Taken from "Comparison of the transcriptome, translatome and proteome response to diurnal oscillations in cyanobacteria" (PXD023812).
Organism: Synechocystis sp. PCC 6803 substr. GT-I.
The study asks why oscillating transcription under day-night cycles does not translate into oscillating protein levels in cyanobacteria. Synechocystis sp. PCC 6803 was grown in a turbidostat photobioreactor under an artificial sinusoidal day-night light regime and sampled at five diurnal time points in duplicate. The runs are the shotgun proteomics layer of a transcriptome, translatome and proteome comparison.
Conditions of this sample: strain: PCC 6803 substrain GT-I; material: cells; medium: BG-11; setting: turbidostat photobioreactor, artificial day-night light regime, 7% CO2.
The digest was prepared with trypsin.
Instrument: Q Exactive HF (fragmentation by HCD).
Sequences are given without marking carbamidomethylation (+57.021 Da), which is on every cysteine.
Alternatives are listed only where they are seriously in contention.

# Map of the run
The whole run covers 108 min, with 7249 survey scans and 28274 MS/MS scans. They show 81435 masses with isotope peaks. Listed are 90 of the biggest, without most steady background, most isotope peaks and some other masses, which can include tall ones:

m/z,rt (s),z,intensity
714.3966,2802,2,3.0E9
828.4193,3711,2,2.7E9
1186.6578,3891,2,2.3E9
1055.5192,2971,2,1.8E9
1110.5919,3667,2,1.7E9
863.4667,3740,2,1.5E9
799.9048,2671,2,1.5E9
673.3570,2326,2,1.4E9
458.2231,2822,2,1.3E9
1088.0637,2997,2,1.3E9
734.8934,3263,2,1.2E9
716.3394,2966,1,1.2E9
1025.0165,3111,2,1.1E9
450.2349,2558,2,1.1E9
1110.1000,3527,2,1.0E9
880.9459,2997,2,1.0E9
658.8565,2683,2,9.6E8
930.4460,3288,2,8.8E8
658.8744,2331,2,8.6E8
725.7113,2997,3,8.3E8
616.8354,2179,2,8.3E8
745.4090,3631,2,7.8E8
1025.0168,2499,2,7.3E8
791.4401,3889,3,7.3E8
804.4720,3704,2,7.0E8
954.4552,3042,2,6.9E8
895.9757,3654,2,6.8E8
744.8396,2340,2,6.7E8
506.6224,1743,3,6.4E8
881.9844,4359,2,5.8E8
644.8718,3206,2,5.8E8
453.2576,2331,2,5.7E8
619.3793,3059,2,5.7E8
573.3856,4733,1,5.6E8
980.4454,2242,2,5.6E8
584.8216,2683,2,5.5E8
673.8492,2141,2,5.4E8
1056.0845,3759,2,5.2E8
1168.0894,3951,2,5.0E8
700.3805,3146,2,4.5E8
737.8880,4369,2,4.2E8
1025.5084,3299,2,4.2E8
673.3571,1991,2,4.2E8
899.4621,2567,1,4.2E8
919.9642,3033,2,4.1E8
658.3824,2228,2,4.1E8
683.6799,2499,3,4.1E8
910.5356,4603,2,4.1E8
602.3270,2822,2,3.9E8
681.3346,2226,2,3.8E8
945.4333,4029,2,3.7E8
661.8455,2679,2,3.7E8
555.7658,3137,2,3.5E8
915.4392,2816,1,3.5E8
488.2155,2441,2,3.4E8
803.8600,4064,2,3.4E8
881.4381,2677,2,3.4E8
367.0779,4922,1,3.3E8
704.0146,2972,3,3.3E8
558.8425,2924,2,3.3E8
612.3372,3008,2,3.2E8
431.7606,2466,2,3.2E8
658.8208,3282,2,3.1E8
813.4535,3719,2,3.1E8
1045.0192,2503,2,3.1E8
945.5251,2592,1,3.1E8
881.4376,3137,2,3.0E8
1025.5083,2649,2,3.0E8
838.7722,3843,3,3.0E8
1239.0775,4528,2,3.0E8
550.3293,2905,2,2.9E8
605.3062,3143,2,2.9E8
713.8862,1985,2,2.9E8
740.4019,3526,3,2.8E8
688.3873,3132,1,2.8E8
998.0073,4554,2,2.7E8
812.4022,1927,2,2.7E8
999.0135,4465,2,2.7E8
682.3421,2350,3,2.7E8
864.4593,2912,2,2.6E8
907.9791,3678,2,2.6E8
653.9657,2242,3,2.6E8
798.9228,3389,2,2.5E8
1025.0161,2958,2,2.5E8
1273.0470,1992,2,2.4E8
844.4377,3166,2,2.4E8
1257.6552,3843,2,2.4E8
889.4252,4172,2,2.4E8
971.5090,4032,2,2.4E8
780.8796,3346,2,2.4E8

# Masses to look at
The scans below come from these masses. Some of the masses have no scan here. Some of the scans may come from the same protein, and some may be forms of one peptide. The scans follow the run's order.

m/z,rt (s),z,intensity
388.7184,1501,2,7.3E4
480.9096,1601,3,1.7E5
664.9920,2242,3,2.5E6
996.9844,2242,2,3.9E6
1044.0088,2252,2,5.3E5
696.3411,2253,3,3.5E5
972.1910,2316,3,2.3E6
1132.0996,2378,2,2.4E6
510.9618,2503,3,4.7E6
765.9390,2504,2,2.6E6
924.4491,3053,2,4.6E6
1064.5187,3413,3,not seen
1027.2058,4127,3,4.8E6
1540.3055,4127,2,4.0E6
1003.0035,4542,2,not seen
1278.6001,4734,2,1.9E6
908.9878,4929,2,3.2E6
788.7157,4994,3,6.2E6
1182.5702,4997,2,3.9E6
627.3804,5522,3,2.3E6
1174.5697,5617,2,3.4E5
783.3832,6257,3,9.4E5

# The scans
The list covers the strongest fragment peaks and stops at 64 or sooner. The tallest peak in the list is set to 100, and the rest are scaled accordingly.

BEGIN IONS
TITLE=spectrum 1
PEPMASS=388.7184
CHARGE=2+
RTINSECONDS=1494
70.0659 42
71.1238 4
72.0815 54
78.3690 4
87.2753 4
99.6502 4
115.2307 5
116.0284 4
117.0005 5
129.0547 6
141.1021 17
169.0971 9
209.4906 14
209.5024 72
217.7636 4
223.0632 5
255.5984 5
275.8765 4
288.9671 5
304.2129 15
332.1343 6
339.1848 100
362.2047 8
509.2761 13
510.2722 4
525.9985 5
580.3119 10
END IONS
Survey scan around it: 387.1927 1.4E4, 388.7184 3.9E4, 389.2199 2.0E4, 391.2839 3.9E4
Peptide call: VPAFSAGK
Posterior probability: 98%
Source protein: DNA-binding protein HU (hup, P73418)
Fragment annotation: 362.20 = y4, 509.28 = y5, 580.31 = y6, 339.18 = y7(2+), 141.10 = internal-PA-28, 169.10 = internal-PA, 70.07 = P immonium, 72.08 = V immonium

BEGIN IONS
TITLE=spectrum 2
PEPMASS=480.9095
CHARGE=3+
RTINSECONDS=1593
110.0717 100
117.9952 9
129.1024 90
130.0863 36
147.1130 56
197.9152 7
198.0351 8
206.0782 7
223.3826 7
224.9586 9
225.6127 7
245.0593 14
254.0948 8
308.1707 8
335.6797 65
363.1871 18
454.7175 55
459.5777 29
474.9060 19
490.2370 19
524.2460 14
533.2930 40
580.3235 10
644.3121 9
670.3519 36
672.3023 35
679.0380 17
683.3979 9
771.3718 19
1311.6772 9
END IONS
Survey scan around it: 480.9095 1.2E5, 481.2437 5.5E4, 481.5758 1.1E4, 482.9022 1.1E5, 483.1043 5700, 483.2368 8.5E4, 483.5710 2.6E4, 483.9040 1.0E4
Peptide call: M[+15.9949]N[-17.0265]KGELVHAVTDK
Posterior probability: 75%
Source protein: DNA-binding protein HU (hup, P73418), if the peptide is right
Fragment annotation: 147.11 = y1, 363.19 = y3, 533.29 = y5, 670.35 = y6, 335.68 = y6(2+), 245.06 = b2, 672.30 = b6, 771.37 = b7, 454.72 = b8(2+), 490.24 = b9(2+), 129.10 = y1-18, 130.09 = y1-17, 644.31 = a6, 459.58 = precursor-64(3+), 474.91 = precursor-18(3+), 308.17 = internal-VHA, 110.07 = H immonium

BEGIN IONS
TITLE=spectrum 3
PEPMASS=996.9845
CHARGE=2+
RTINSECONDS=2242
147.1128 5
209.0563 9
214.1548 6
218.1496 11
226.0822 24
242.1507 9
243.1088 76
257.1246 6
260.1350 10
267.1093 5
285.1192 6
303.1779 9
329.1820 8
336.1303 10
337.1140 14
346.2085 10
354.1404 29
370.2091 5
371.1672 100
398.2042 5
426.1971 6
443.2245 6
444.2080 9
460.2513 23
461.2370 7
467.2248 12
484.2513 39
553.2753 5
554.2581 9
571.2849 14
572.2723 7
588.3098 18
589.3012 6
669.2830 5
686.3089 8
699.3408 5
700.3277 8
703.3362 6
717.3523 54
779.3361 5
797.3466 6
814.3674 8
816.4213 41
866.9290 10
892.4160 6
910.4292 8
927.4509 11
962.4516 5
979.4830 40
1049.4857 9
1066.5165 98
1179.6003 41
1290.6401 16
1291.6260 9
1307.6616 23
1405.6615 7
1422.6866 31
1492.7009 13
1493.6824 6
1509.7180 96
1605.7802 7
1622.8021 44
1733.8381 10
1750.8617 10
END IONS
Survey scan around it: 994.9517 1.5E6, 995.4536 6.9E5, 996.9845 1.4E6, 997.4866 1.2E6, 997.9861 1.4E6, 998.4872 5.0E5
Peptide call: NQQLSDQLSYVEQNQAK
Posterior probability: 99%
Source protein: DNA ligase (lig, P73196)
Fragment annotation: 147.11 = y1, 218.15 = y2, 346.21 = y3, 460.25 = y4, 588.31 = y5, 717.35 = y6, 816.42 = y7, 979.48 = y8, 1066.52 = y9, 1179.60 = y10, 1307.66 = y11, 1422.69 = y12, 1509.72 = y13, 1622.80 = y14, 1750.86 = y15, 243.11 = b2, 371.17 = b3, 484.25 = b4, 571.28 = b5, 686.31 = b6, 814.37 = b7, 927.45 = b8, 1405.66 = b12, 329.18 = y3-17, 443.22 = y4-17, 699.34 = y6-18, 700.33 = y6-17, 962.45 = y8-17, 1049.49 = y9-17, 1290.64 = y11-17, 703.34 = y12-17(2+), 1492.70 = y13-17, 1605.78 = y14-17, 1733.84 = y15-17, 866.93 = y15-18(2+), 226.08 = b2-17, 354.14 = b3-17, 467.22 = b4-17, 553.28 = b5-18, 554.26 = b5-17, 669.28 = b6-17, 797.35 = b7-17, 910.43 = b8-17, 214.15 = internal-QL-28, 242.15 = internal-QL, 257.12 = internal-QQ, 370.21 = internal-QQL, 444.21 = internal-QLSD

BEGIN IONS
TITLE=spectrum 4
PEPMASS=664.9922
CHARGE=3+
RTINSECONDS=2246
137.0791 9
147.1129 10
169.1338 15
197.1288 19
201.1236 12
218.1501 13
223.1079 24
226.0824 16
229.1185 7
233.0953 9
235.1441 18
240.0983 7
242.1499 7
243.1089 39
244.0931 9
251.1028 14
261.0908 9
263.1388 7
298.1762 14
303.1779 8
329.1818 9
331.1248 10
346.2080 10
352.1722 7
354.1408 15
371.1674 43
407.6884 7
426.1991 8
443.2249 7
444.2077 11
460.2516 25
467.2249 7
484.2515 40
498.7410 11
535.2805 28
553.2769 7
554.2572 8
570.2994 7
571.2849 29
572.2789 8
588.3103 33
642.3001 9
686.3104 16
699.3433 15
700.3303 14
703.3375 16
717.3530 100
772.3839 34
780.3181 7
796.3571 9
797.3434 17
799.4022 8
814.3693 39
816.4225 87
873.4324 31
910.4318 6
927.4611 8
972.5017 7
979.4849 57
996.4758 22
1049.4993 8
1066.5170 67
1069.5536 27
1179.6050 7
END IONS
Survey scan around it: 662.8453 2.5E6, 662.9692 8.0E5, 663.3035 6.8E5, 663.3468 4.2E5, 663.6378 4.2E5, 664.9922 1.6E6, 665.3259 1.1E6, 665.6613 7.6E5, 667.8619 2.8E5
The same neutral mass as scan 3, in a different charge state and at about the same time. The peaks in common include that scan's y3, y4, y5, y6, y7, y8, y9 and y10.
Peptide call: NQQLSDQLSYVEQNQAK
Posterior probability: 99%
Source protein: DNA ligase (lig, P73196)
Fragment annotation: 147.11 = y1, 218.15 = y2, 346.21 = y3, 460.25 = y4, 588.31 = y5, 717.35 = y6, 816.42 = y7, 979.48 = y8, 1066.52 = y9, 1179.61 = y10, 243.11 = b2, 371.17 = b3, 484.25 = b4, 571.28 = b5, 686.31 = b6, 814.37 = b7, 927.46 = b8, 201.12 = y2-17, 329.18 = y3-17, 443.22 = y4-17, 699.34 = y6-18, 700.33 = y6-17, 799.40 = y7-17, 1049.50 = y9-17, 703.34 = y12-17(2+), 226.08 = b2-17, 354.14 = b3-17, 467.22 = b4-17, 553.28 = b5-18, 554.26 = b5-17, 796.36 = b7-18, 797.34 = b7-17, 910.43 = b8-17, 996.48 = b9-18, 223.11 = internal-SY-28, 229.12 = internal-VE, 235.14 = internal-YV-28, 242.15 = internal-QL, 244.09 = internal-DQ, 251.10 = internal-SY, 263.14 = internal-YV, 331.12 = internal-SDQ, 444.21 = internal-QLSD

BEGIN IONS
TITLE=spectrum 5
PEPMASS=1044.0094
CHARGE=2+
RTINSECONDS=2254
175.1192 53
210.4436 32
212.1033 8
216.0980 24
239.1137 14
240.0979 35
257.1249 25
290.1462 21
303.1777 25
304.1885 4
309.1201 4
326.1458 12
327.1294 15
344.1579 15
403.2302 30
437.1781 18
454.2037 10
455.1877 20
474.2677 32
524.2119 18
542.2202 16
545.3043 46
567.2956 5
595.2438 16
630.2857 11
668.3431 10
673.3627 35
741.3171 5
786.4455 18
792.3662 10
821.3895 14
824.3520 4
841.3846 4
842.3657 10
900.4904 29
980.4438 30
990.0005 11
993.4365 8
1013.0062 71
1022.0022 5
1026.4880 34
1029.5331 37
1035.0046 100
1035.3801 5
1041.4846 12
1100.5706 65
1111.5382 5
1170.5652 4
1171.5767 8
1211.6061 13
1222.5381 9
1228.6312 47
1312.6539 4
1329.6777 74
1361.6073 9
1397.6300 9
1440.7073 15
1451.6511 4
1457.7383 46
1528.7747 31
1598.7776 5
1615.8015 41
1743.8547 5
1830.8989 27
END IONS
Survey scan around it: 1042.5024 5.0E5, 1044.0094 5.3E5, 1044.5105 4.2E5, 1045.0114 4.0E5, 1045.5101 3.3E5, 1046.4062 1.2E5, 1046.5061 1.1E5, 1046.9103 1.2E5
Peptide call: QQSQSAQTQAENLQAALDR
Posterior probability: 99%
Source protein: DNA ligase (lig, P73196)
Fragment annotation: 175.12 = y1, 290.15 = y2, 403.23 = y3, 474.27 = y4, 545.30 = y5, 673.36 = y6, 786.45 = y7, 900.49 = y8, 1029.53 = y9, 1100.57 = y10, 1228.63 = y11, 1329.68 = y12, 1457.74 = y13, 1528.77 = y14, 1615.80 = y15, 1743.85 = y16, 1830.90 = y17, 257.12 = b2, 344.16 = b3, 630.29 = b6, 1211.61 = y11-17, 1312.65 = y12-17, 1440.71 = y13-17, 1598.78 = y15-17, 239.11 = b2-18, 240.10 = b2-17, 326.15 = b3-18, 327.13 = b3-17, 454.20 = b4-18, 455.19 = b4-17, 542.22 = b5-17, 741.32 = b7-17, 841.38 = b8-18, 842.37 = b8-17, 1397.63 = b13-17, 1035.00 = precursor-18(2+), 216.10 = internal-QS

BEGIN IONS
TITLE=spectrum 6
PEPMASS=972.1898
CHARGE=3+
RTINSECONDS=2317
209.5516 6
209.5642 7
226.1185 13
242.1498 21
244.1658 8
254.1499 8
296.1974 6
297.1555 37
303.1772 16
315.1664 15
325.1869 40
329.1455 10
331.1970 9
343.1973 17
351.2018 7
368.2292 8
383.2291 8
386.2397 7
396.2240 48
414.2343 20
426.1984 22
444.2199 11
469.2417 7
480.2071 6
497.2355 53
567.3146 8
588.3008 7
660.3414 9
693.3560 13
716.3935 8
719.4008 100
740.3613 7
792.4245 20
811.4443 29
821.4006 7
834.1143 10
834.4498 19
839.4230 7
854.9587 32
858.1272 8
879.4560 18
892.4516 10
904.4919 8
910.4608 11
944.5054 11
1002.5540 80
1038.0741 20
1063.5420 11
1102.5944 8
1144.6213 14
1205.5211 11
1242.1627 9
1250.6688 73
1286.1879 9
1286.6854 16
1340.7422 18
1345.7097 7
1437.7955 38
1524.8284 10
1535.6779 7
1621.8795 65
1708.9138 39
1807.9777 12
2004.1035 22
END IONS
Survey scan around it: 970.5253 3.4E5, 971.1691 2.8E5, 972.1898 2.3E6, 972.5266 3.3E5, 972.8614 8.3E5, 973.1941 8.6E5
Peptide call: AVATAPAQEAPVVSPSPPVTVEVKQESPK as its M+1 isotope
Posterior probability: 99%
Source protein: DNA ligase (lig, P73196)
Fragment annotation: 244.17 = y2, 331.20 = y3, 588.30 = y5, 716.39 = y6, 944.51 = y8, 1144.62 = y10, 1340.74 = y12, 1437.80 = y13, 719.40 = y13(2+), 1524.83 = y14, 1621.88 = y15, 811.44 = y15(2+), 1708.91 = y16, 854.96 = y16(2+), 1807.98 = y17, 904.49 = y17(2+), 2004.10 = y19, 1002.55 = y19(2+), 1038.07 = y20(2+), 1102.59 = y21(2+), 1250.67 = y24(2+), 1286.19 = y25(2+), 242.15 = b3, 343.20 = b4, 414.23 = b5, 839.42 = b9, 910.46 = b10, 1242.16 = y24-17(2+), 325.19 = b4-18, 396.22 = b5-18, 693.36 = b8-17, 892.45 = b10-18, 386.24 = a5, 296.20 = internal-PVV, 297.16 = internal-PAQ, 329.15 = internal-AQE, 383.23 = internal-PVVS, 426.20 = internal-PAQE, 497.24 = internal-PAQEA, 567.31 = internal-PVVSPS, 1286.69 = y25(2+) isotope

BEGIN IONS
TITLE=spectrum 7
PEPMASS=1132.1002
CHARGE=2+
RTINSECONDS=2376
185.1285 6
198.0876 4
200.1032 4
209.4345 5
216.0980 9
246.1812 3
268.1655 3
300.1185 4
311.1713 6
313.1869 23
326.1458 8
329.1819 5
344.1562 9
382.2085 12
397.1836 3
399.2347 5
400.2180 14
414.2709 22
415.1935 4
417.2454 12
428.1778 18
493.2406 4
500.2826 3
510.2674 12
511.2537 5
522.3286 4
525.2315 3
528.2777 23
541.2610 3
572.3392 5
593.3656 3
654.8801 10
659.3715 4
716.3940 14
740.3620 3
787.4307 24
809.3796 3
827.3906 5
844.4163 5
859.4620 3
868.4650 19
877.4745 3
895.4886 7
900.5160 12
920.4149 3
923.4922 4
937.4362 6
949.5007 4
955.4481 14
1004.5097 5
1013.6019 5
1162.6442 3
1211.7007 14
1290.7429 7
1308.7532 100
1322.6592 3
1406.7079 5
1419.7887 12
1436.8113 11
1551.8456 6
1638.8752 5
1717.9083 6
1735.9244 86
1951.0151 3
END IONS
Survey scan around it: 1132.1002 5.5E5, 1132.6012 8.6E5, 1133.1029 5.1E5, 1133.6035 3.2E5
Peptide call: LAQSQPSDQPPTLIAGSGTPAVK
Posterior probability: 99%
Source protein: DNA ligase (lig, P73196)
Fragment annotation: 246.18 = y2, 414.27 = y4, 572.34 = y6, 659.37 = y7, 716.39 = y8, 787.43 = y9, 900.52 = y10, 1013.60 = y11, 1211.70 = y13, 1308.75 = y14, 654.88 = y14(2+), 1436.81 = y15, 1551.85 = y16, 1638.88 = y17, 1735.92 = y18, 868.47 = y18(2+), 1951.02 = y20, 185.13 = b2, 313.19 = b3, 400.22 = b4, 528.28 = b5, 827.39 = b8, 955.45 = b9, 1290.74 = y14-18, 1419.79 = y15-17, 1717.91 = y18-18, 859.46 = y18-18(2+), 923.49 = y19-18(2+), 382.21 = b4-18, 510.27 = b5-18, 511.25 = b5-17, 809.38 = b8-18, 937.44 = b9-18, 500.28 = a5, 198.09 = internal-QS-18, 200.10 = internal-AQ, 216.10 = internal-QS, 268.17 = internal-PAV, 300.12 = internal-PSD, 326.15 = internal-QSQ-18, 329.18 = internal-IAGS, 344.16 = internal-QSQ, 415.19 = internal-AQSQ, 428.18 = internal-QPSD, 522.33 = internal-PPTLI, 525.23 = internal-PSDQP, 593.37 = internal-PPTLIA

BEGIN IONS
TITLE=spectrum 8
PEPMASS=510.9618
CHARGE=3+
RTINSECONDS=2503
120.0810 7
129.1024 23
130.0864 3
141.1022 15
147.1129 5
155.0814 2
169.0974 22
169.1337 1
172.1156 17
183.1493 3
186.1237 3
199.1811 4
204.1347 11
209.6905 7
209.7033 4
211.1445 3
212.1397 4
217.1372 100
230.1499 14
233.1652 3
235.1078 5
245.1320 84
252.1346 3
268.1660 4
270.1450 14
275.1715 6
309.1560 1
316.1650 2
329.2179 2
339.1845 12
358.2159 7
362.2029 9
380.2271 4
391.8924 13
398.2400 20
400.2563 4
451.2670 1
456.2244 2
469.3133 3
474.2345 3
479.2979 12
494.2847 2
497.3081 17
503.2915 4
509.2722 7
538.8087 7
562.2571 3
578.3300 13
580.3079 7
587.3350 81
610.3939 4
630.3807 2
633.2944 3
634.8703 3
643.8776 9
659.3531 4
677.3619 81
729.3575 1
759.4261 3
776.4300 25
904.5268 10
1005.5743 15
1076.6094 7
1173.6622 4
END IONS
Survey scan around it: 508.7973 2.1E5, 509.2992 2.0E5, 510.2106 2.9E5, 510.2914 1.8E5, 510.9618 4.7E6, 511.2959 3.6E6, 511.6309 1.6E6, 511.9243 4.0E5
Compared with scan 1, the neutral mass is about 754.44 Da heavier. Shared peaks include scan 1's y4, y5, y6 and y7(2+).
Peptide call: MLIPATKVPAFSAGK
Posterior probability: 99%
Source protein: DNA-binding protein HU (hup, P73418)
Fragment annotation: 147.11 = y1, 204.13 = y2, 275.17 = y3, 362.20 = y4, 509.27 = y5, 580.31 = y6, 677.36 = y7, 339.18 = y7(2+), 776.43 = y8, 904.53 = y9, 1005.57 = y10, 503.29 = y10(2+), 1076.61 = y11, 538.81 = y11(2+), 1173.66 = y12, 587.34 = y12(2+), 391.89 = y12(3+), 643.88 = y13(2+), 245.13 = b2, 358.22 = b3, 129.10 = y1-18, 130.09 = y1-17, 186.12 = y2-18, 659.35 = y7-18, 494.28 = y10-18(2+), 578.33 = y12-18(2+), 634.87 = y13-18(2+), 217.14 = a2, 141.10 = internal-PA-28, 169.10 = internal-PA, 183.15 = internal-IP-28, 211.14 = internal-IP, 212.14 = internal-TK-18, 230.15 = internal-TK, 235.11 = internal-FS, 252.13 = internal-PAT-18, 268.17 = internal-VPA, 270.15 = internal-PAT, 316.17 = internal-PAF, 329.22 = internal-TKV, 398.24 = internal-PATK, 400.26 = internal-ATKV, 474.23 = internal-PAFSA, 497.31 = internal-PATKV, 120.08 = F immonium

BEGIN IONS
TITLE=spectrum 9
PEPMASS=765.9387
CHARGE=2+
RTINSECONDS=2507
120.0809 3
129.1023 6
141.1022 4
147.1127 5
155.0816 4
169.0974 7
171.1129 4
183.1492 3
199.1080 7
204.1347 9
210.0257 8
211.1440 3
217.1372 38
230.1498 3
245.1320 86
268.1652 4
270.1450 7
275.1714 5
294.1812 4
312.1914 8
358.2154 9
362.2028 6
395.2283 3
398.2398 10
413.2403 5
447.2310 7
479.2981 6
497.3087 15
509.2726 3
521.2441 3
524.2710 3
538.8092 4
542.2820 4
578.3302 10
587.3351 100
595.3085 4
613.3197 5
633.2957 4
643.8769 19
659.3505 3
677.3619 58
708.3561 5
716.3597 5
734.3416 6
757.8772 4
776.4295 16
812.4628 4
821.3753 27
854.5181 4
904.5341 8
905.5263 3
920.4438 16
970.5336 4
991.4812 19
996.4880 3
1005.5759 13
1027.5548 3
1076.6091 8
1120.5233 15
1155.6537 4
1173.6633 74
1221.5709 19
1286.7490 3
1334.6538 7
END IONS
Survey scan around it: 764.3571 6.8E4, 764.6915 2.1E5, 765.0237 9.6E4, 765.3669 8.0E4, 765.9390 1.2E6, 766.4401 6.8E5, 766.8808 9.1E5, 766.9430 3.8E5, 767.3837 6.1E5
Same neutral mass as scan 8, in a different charge state and at about the same time. Recurring here: scan 8's y8, y9, y10, y11, y11(2+), y12, y12(2+) and y13(2+).
Peptide call: MLIPATKVPAFSAGK
Posterior probability: 99%
Source protein: DNA-binding protein HU (hup, P73418)
Fragment annotation: 147.11 = y1, 204.13 = y2, 275.17 = y3, 362.20 = y4, 509.27 = y5, 677.36 = y7, 776.43 = y8, 904.53 = y9, 1005.58 = y10, 1076.61 = y11, 538.81 = y11(2+), 1173.66 = y12, 587.34 = y12(2+), 1286.75 = y13, 643.88 = y13(2+), 245.13 = b2, 358.22 = b3, 854.52 = b8, 129.10 = y1-18, 659.35 = y7-18, 1155.65 = y12-18, 578.33 = y12-18(2+), 217.14 = a2, 141.10 = internal-PA-28, 169.10 = internal-PA, 183.15 = internal-IP-28, 211.14 = internal-IP, 230.15 = internal-TK, 268.17 = internal-VPA, 270.15 = internal-PAT, 398.24 = internal-PATK, 497.31 = internal-PATKV, 120.08 = F immonium

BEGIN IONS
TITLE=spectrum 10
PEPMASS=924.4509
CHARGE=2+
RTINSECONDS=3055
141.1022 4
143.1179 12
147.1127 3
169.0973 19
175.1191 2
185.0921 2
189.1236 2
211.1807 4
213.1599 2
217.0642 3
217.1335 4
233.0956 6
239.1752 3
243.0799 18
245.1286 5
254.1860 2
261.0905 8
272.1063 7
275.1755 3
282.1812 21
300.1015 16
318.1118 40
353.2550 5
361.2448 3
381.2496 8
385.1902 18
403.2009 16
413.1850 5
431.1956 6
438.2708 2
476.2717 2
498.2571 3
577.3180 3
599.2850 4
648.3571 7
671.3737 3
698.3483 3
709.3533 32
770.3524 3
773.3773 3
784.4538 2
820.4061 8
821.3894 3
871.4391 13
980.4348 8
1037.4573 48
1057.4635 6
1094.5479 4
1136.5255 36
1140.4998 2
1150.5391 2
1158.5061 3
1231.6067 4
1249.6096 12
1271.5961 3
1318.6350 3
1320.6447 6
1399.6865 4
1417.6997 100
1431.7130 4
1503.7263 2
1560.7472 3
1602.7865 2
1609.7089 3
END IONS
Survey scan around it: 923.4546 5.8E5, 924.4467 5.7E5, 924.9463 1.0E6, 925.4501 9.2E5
Peptide call: EMGIPAIVGCGDATDTIK
Posterior probability: 99%
Source protein: Phosphoenolpyruvate synthase (ppsA, Q55905)
Fragment annotation: 147.11 = y1, 361.24 = y3, 476.27 = y4, 577.32 = y5, 648.36 = y6, 820.41 = y8, 980.43 = y9, 1037.46 = y10, 1136.53 = y11, 1249.61 = y12, 1320.64 = y13, 1417.70 = y14, 709.35 = y14(2+), 261.09 = b2, 318.11 = b3, 431.20 = b4, 599.29 = b6, 1231.61 = y12-18, 1399.69 = y14-18, 243.08 = b2-18, 300.10 = b3-18, 413.19 = b4-18, 233.10 = a2, 403.20 = a4, 141.10 = internal-PA-28, 169.10 = internal-PA, 213.16 = internal-IV, 282.18 = internal-IPA, 381.25 = internal-PAIV, 438.27 = internal-PAIVG

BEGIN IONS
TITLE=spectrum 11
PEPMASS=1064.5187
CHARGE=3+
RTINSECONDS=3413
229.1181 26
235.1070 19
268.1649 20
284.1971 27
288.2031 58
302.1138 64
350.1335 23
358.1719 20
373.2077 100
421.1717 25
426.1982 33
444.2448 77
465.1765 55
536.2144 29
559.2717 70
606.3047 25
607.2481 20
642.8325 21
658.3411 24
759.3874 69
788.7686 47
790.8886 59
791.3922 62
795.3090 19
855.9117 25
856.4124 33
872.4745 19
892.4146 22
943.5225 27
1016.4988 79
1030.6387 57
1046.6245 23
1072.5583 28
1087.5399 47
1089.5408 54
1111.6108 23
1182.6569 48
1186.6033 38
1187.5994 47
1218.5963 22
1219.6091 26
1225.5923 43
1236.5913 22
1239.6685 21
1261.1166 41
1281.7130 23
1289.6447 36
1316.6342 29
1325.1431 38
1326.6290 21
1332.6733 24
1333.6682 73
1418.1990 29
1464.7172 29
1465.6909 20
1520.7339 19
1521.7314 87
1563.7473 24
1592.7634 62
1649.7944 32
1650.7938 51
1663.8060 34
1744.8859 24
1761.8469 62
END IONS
Peptide call: DLQSVQASLEN[+0.9840]ALAERNQLTENYQAQEK
Posterior probability: 25%
Next best: DLQSVQASLENALAERN[+0.9840]QLTENYQAQEK (15%); DLQSVQASLENALAERNQLTEN[+0.9840]YQAQEK (10%)
Localization is not certain.
Source protein: DNA ligase (lig, P73196), if the peptide is right
Fragment annotation for the leading candidate: 1465.69 = y12, 1225.59 = y21(2+), 1261.12 = y22(2+), 1325.14 = y23(2+), 1418.20 = y25(2+), 229.12 = b2, 1316.63 = y23-17(2+), 426.20 = b4-18

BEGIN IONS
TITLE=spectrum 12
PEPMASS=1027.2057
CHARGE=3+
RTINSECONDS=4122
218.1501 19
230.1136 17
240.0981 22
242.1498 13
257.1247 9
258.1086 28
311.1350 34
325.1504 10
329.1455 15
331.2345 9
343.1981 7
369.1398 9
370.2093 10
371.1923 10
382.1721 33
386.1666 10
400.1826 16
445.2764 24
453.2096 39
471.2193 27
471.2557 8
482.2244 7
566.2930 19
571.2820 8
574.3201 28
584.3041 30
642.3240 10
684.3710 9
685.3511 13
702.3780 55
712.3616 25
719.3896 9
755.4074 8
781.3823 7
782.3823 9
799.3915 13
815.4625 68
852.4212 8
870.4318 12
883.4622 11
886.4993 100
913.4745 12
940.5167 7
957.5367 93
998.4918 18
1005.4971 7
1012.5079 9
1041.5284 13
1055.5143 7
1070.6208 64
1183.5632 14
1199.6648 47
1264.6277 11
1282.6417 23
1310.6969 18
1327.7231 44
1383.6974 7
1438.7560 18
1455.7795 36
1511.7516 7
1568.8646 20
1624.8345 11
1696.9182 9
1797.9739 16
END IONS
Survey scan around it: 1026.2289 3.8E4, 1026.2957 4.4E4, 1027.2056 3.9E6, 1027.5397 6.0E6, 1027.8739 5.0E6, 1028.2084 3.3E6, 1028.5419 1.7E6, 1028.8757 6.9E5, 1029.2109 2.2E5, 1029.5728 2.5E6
Peptide call: EQAAALQSAQGQVTQLQQELAALQENLAK
Posterior probability: 99%
Source protein: DNA ligase (lig, P73196)
Fragment annotation: 218.15 = y2, 331.23 = y3, 445.28 = y4, 574.32 = y5, 702.38 = y6, 815.46 = y7, 886.50 = y8, 957.54 = y9, 1070.62 = y10, 1199.66 = y11, 1327.72 = y12, 1455.78 = y13, 1568.86 = y14, 1696.92 = y15, 1797.97 = y16, 258.11 = b2, 329.15 = b3, 400.18 = b4, 471.22 = b5, 584.30 = b6, 712.36 = b7, 799.39 = b8, 870.43 = b9, 998.49 = b10, 1055.51 = b11, 1183.56 = b12, 1282.64 = b13, 1383.70 = b14, 1511.75 = b15, 1624.83 = b16, 684.37 = y6-18, 685.35 = y6-17, 940.52 = y9-17, 1310.70 = y12-17, 1438.76 = y13-17, 719.39 = y13-18(2+), 240.10 = b2-18, 311.14 = b3-18, 382.17 = b4-18, 453.21 = b5-18, 566.29 = b6-18, 781.38 = b8-18, 852.42 = b9-18, 1264.63 = b13-18, 230.11 = a2, 242.15 = internal-LQ, 257.12 = internal-QQ, 343.20 = internal-TQL, 370.21 = internal-QLQ, 371.19 = internal-QEL, 386.17 = internal-QQE, 471.26 = internal-TQLQ

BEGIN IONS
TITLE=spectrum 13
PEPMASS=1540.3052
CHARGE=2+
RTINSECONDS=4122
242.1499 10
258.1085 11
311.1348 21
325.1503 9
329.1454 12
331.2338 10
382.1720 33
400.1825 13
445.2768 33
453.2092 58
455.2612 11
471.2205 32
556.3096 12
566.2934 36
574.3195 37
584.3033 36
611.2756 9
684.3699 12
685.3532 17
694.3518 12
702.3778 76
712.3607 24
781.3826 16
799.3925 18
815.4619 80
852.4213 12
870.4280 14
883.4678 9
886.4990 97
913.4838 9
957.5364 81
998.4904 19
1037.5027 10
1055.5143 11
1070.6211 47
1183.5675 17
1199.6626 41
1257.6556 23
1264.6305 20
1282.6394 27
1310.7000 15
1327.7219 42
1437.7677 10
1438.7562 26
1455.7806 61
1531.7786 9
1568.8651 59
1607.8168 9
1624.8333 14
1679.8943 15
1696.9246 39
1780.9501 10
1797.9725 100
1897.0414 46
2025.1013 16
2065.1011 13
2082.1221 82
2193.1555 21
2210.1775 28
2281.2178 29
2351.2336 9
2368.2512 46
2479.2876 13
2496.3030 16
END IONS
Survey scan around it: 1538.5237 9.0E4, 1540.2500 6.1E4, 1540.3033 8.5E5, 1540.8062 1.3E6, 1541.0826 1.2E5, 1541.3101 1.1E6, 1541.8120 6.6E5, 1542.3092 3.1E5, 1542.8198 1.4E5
Same neutral mass as scan 12, at another charge and at about the same time. Recurring here: that scan's y9, y10, y11, y12, y13, y14, y15 and y16.
Peptide call: EQAAALQSAQGQVTQLQQELAALQENLAK
Posterior probability: 99%
Source protein: DNA ligase (lig, P73196)
Fragment annotation: 331.23 = y3, 445.28 = y4, 574.32 = y5, 702.38 = y6, 815.46 = y7, 886.50 = y8, 957.54 = y9, 1070.62 = y10, 1199.66 = y11, 1327.72 = y12, 1455.78 = y13, 1568.87 = y14, 1696.92 = y15, 1797.97 = y16, 1897.04 = y17, 2025.10 = y18, 2082.12 = y19, 2210.18 = y20, 2281.22 = y21, 2368.25 = y22, 2496.30 = y23, 258.11 = b2, 329.15 = b3, 400.18 = b4, 471.22 = b5, 584.30 = b6, 712.36 = b7, 799.39 = b8, 870.43 = b9, 998.49 = b10, 1055.51 = b11, 1183.57 = b12, 1282.64 = b13, 1624.83 = b16, 556.31 = y5-18, 684.37 = y6-18, 685.35 = y6-17, 1310.70 = y12-17, 1437.77 = y13-18, 1438.76 = y13-17, 1679.89 = y15-17, 1780.95 = y16-17, 2065.10 = y19-17, 2193.16 = y20-17, 2351.23 = y22-17, 2479.29 = y23-17, 311.13 = b3-18, 382.17 = b4-18, 453.21 = b5-18, 566.29 = b6-18, 694.35 = b7-18, 781.38 = b8-18, 852.42 = b9-18, 1037.50 = b11-18, 1264.63 = b13-18, 1607.82 = b16-17, 1531.78 = precursor-17(2+), 242.15 = internal-LQ

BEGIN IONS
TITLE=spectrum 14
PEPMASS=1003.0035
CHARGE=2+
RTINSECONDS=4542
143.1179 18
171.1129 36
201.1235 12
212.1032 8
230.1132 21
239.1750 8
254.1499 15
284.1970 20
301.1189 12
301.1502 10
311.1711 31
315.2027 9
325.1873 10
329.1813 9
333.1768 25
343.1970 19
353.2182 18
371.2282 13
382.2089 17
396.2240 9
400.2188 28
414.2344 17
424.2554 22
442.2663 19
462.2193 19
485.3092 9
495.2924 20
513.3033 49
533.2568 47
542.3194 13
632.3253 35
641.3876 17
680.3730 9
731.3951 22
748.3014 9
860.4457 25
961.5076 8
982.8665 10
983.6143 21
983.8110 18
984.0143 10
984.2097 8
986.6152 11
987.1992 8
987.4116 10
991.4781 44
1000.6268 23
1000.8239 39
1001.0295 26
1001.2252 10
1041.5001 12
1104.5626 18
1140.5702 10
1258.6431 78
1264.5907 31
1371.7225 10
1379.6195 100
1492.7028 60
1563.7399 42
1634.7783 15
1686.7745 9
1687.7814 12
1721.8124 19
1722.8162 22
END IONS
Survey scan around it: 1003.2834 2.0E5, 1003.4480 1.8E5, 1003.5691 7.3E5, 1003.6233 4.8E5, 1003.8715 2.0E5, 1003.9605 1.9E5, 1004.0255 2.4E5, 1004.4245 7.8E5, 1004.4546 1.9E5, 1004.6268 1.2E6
Peptide call: AVISAAIDCIMEVVAEGEK
Posterior probability: 99%
Source protein: DNA-binding protein HU (hup, P73418)
Fragment annotation: 333.18 = y3, 462.22 = y4, 533.26 = y5, 632.33 = y6, 731.40 = y7, 991.48 = y9, 1104.56 = y10, 1264.59 = y11, 1379.62 = y12, 1492.70 = y13, 1563.74 = y14, 1634.78 = y15, 1721.81 = y16, 171.11 = b2, 284.20 = b3, 371.23 = b4, 442.27 = b5, 513.30 = b6, 353.22 = b4-18, 424.26 = b5-18, 495.29 = b6-18, 143.12 = a2, 485.31 = a6, 201.12 = internal-IS, 212.10 = internal-SAA-18, 230.11 = internal-SAA, 343.20 = internal-ISAA, 1722.82 = y16 isotope

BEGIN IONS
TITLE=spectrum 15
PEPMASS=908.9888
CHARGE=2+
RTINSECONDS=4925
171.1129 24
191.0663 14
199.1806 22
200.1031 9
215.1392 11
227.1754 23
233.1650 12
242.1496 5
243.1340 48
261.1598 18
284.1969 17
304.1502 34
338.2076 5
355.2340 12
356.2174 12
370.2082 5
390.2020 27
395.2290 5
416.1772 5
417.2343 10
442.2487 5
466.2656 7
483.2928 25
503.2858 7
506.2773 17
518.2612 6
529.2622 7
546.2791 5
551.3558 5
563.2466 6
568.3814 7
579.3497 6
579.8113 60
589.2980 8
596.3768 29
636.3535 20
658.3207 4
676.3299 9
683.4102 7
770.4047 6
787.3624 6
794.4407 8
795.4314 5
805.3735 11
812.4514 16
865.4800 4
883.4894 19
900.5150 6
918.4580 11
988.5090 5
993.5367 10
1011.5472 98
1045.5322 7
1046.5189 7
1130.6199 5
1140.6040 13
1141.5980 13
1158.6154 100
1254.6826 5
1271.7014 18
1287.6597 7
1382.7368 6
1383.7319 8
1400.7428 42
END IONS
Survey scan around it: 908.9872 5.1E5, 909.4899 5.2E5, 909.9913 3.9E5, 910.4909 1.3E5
Peptide call: LGIAQLSEAQFLELLGD
Posterior probability: 99%
Source protein: DNA ligase (lig, P73196)
Fragment annotation: 191.07 = y2, 304.15 = y3, 417.23 = y4, 546.28 = y5, 171.11 = b2, 284.20 = b3, 355.23 = b4, 483.29 = b5, 596.38 = b6, 683.41 = b7, 812.45 = b8, 883.49 = b9, 1011.55 = b10, 1158.62 = b11, 1271.70 = b12, 1400.74 = b13, 466.27 = b5-17, 579.35 = b6-17, 794.44 = b8-18, 795.43 = b8-17, 865.48 = b9-18, 993.54 = b10-18, 1140.60 = b11-18, 1141.60 = b11-17, 1254.68 = b12-17, 1382.74 = b13-18, 568.38 = a6, 1130.62 = a11, 199.18 = internal-LL-28, 200.10 = internal-AQ, 215.14 = internal-LE-28, 227.18 = internal-LL, 233.17 = internal-FL-28, 242.15 = internal-QL, 243.13 = internal-LE, 261.16 = internal-FL, 338.21 = internal-LEL-18, 356.22 = internal-LEL, 370.21 = internal-GIAQ, 390.20 = internal-FLE, 416.18 = internal-SEAQ, 503.29 = internal-FLEL, 518.26 = internal-QFLE, 1383.73 = b13-18 isotope

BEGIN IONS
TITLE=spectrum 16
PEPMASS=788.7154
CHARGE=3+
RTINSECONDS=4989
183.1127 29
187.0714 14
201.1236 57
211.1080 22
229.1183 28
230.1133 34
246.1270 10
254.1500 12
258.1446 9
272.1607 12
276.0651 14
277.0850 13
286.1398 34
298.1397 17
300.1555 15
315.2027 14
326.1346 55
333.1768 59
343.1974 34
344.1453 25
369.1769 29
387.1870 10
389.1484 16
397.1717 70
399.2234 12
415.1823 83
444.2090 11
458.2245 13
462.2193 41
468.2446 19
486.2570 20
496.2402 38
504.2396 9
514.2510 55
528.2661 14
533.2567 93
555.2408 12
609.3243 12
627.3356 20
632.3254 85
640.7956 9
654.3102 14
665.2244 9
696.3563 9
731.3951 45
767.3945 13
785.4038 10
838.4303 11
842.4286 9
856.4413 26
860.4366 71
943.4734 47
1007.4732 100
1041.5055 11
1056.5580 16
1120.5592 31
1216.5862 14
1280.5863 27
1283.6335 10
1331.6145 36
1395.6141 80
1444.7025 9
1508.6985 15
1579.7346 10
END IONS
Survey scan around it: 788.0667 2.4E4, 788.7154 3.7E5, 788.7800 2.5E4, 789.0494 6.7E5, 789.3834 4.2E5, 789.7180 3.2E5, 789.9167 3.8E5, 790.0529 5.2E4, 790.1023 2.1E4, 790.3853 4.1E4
Against scan 14, this peptide measures about 359.13 Da heavier. Shared peaks include scan 14's y3, y4, y5, y6 and y7.
Peptide call: EVDAVISAAIDCIM[+15.9949]EVVAEGEK
Posterior probability: 99%
Source protein: DNA-binding protein HU (hup, P73418)
Fragment annotation: 333.18 = y3, 462.22 = y4, 533.26 = y5, 632.33 = y6, 731.40 = y7, 860.44 = y8, 1007.47 = y9, 504.24 = y9(2+), 1120.56 = y10, 1280.59 = y11, 640.80 = y11(2+), 1395.61 = y12, 1508.70 = y13, 1579.73 = y14, 229.12 = b2, 344.15 = b3, 415.18 = b4, 514.25 = b5, 627.34 = b6, 785.40 = b8, 856.44 = b9, 258.14 = y2-18, 444.21 = y4-18, 842.43 = y8-18, 943.47 = y9-64, 1056.56 = y10-64, 1216.59 = y11-64, 1331.61 = y12-64, 1444.70 = y13-64, 211.11 = b2-18, 326.13 = b3-18, 397.17 = b4-18, 496.24 = b5-18, 609.32 = b6-18, 696.36 = b7-18, 767.39 = b8-18, 838.43 = b9-18, 201.12 = a2, 387.19 = a4, 486.26 = a5, 187.07 = internal-DA, 230.11 = internal-SAA, 254.15 = internal-ISA-18, 272.16 = internal-ISA, 276.07 = internal-DC, 277.09 = internal-M[+15.9949]E, 286.14 = internal-VDA, 300.16 = internal-AID, 343.20 = internal-ISAA, 389.15 = internal-IDC, 399.22 = internal-DAVI

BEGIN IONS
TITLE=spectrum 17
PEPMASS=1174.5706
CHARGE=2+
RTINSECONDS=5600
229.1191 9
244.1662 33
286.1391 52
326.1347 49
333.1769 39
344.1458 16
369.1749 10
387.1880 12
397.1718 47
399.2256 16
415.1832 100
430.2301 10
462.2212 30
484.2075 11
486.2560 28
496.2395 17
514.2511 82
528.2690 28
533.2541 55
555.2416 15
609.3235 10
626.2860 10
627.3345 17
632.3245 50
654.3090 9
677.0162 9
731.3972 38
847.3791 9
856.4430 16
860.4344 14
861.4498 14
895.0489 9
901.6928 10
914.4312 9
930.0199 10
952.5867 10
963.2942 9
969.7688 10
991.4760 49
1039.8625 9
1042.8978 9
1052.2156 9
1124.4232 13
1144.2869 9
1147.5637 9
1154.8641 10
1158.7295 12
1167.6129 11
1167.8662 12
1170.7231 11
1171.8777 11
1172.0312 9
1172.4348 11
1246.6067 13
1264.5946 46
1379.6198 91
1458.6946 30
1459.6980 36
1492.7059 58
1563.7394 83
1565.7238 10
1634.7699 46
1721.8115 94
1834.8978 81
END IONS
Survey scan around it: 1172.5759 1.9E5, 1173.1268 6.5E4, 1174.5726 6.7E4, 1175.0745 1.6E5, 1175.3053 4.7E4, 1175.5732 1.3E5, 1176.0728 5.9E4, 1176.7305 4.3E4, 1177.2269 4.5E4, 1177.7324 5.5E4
Compared with scan 16, the neutral mass is about 16.00 Da lighter. Recurring here: that scan's b6, b9, y3, y4, y5, y6, y7 and y8. Shifted by that mass: that scan's y9 to 991.48, y11 to 1264.59, y12 to 1379.62, y13 to 1492.71, y14 to 1563.74.
Peptide call: EVDAVISAAIDCIMEVVAEGEK
Posterior probability: 99%
Source protein: DNA-binding protein HU (hup, P73418)
Fragment annotation: 333.18 = y3, 462.22 = y4, 533.25 = y5, 632.32 = y6, 731.40 = y7, 860.43 = y8, 991.48 = y9, 1264.59 = y11, 1379.62 = y12, 1492.71 = y13, 1563.74 = y14, 1634.77 = y15, 1721.81 = y16, 1834.90 = y17, 229.12 = b2, 344.15 = b3, 415.18 = b4, 514.25 = b5, 627.33 = b6, 856.44 = b9, 326.13 = b3-18, 397.17 = b4-18, 496.24 = b5-18, 609.32 = b6-18, 387.19 = a4, 486.26 = a5, 286.14 = internal-VDA, 399.23 = internal-DAVI

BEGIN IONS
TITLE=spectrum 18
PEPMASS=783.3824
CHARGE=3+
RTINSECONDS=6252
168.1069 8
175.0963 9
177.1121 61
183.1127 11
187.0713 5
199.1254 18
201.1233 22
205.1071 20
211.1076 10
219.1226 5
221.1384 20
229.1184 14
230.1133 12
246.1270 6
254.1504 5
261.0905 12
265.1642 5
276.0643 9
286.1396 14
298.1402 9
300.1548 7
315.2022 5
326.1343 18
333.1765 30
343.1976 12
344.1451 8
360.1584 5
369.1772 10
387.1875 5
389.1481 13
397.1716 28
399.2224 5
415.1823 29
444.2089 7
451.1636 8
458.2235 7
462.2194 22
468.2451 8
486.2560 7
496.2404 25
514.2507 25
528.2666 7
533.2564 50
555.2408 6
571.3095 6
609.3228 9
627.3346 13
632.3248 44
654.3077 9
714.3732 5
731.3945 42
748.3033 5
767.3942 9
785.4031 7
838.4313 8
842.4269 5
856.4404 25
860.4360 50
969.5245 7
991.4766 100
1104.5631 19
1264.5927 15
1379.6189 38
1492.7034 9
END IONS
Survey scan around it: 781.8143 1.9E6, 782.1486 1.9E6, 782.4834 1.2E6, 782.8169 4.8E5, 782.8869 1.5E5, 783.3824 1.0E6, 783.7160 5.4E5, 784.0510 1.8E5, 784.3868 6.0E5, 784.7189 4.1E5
Same neutral mass as scan 17, in a different charge state, but 11 min later. The peaks in common include scan 17's y5, y6, y7, y8, y9, y11, y12 and y13.
Peptide call: EVDAVISAAIDCIMEVVAEGEK
Posterior probability: 99%
Source protein: DNA-binding protein HU (hup, P73418)
Fragment annotation: 333.18 = y3, 462.22 = y4, 533.26 = y5, 632.32 = y6, 731.39 = y7, 860.44 = y8, 991.48 = y9, 496.24 = y9(2+), 1104.56 = y10, 1264.59 = y11, 1379.62 = y12, 1492.70 = y13, 229.12 = b2, 344.15 = b3, 415.18 = b4, 514.25 = b5, 627.33 = b6, 714.37 = b7, 785.40 = b8, 856.44 = b9, 969.52 = b10, 444.21 = y4-18, 842.43 = y8-18, 211.11 = b2-18, 326.13 = b3-18, 397.17 = b4-18, 609.32 = b6-18, 767.39 = b8-18, 838.43 = b9-18, 201.12 = a2, 387.19 = a4, 486.26 = a5, 187.07 = internal-DA, 230.11 = internal-SAA, 261.09 = internal-ME, 276.06 = internal-DC, 286.14 = internal-VDA, 300.15 = internal-AID, 343.20 = internal-ISAA, 360.16 = internal-MEV, 389.15 = internal-IDC, 399.22 = internal-DAVI

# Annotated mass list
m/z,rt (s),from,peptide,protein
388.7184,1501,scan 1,VPAFSAGK,hup
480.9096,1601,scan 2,M[+15.9949]N[-17.0265]KGELVHAVTDK (uncertain),"hup, if the peptide is right"
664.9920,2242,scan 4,NQQLSDQLSYVEQNQAK,lig
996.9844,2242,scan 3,NQQLSDQLSYVEQNQAK,lig
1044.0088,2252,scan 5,QQSQSAQTQAENLQAALDR,lig
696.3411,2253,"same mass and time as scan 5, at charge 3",QQSQSAQTQAENLQAALDR,lig
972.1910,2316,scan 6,AVATAPAQEAPVVSPSPPVTVEVKQESPK as its M+1 isotope,lig
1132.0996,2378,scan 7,LAQSQPSDQPPTLIAGSGTPAVK,lig
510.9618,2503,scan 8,MLIPATKVPAFSAGK,hup
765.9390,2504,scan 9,MLIPATKVPAFSAGK,hup
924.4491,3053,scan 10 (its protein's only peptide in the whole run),EMGIPAIVGCGDATDTIK,ppsA (rests on one peptide)
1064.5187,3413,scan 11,DLQSVQASLEN[+0.9840]ALAERNQLTENYQAQEK (only a guess),"lig, if the peptide is right"
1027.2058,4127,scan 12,EQAAALQSAQGQVTQLQQELAALQENLAK,lig
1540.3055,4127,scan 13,EQAAALQSAQGQVTQLQQELAALQENLAK,lig
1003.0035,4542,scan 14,AVISAAIDCIMEVVAEGEK,hup
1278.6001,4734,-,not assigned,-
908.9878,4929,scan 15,LGIAQLSEAQFLELLGD,lig
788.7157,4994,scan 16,EVDAVISAAIDCIM[+15.9949]EVVAEGEK,hup
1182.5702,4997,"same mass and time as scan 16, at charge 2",EVDAVISAAIDCIM[+15.9949]EVVAEGEK,hup
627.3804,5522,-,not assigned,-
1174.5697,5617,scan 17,EVDAVISAAIDCIMEVVAEGEK,hup
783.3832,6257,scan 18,EVDAVISAAIDCIMEVVAEGEK,hup

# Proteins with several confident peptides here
- Scans 1, 8, 9, 14, 16, 17 and 18: 4 peptides of DNA-binding protein HU (hup, P73418). These scans cover residues 26-47 and 75-89 of its 100 residues. Scan 2 may belong here too.
- Scans 3, 4, 5, 6, 7, 12, 13 and 15: 6 peptides of DNA ligase (lig, P73196). These scans cover residues 34-56, 175-191, 245-263, 319-347, 362-390 and 546-562 of its 562 residues. Scan 11 may belong here too.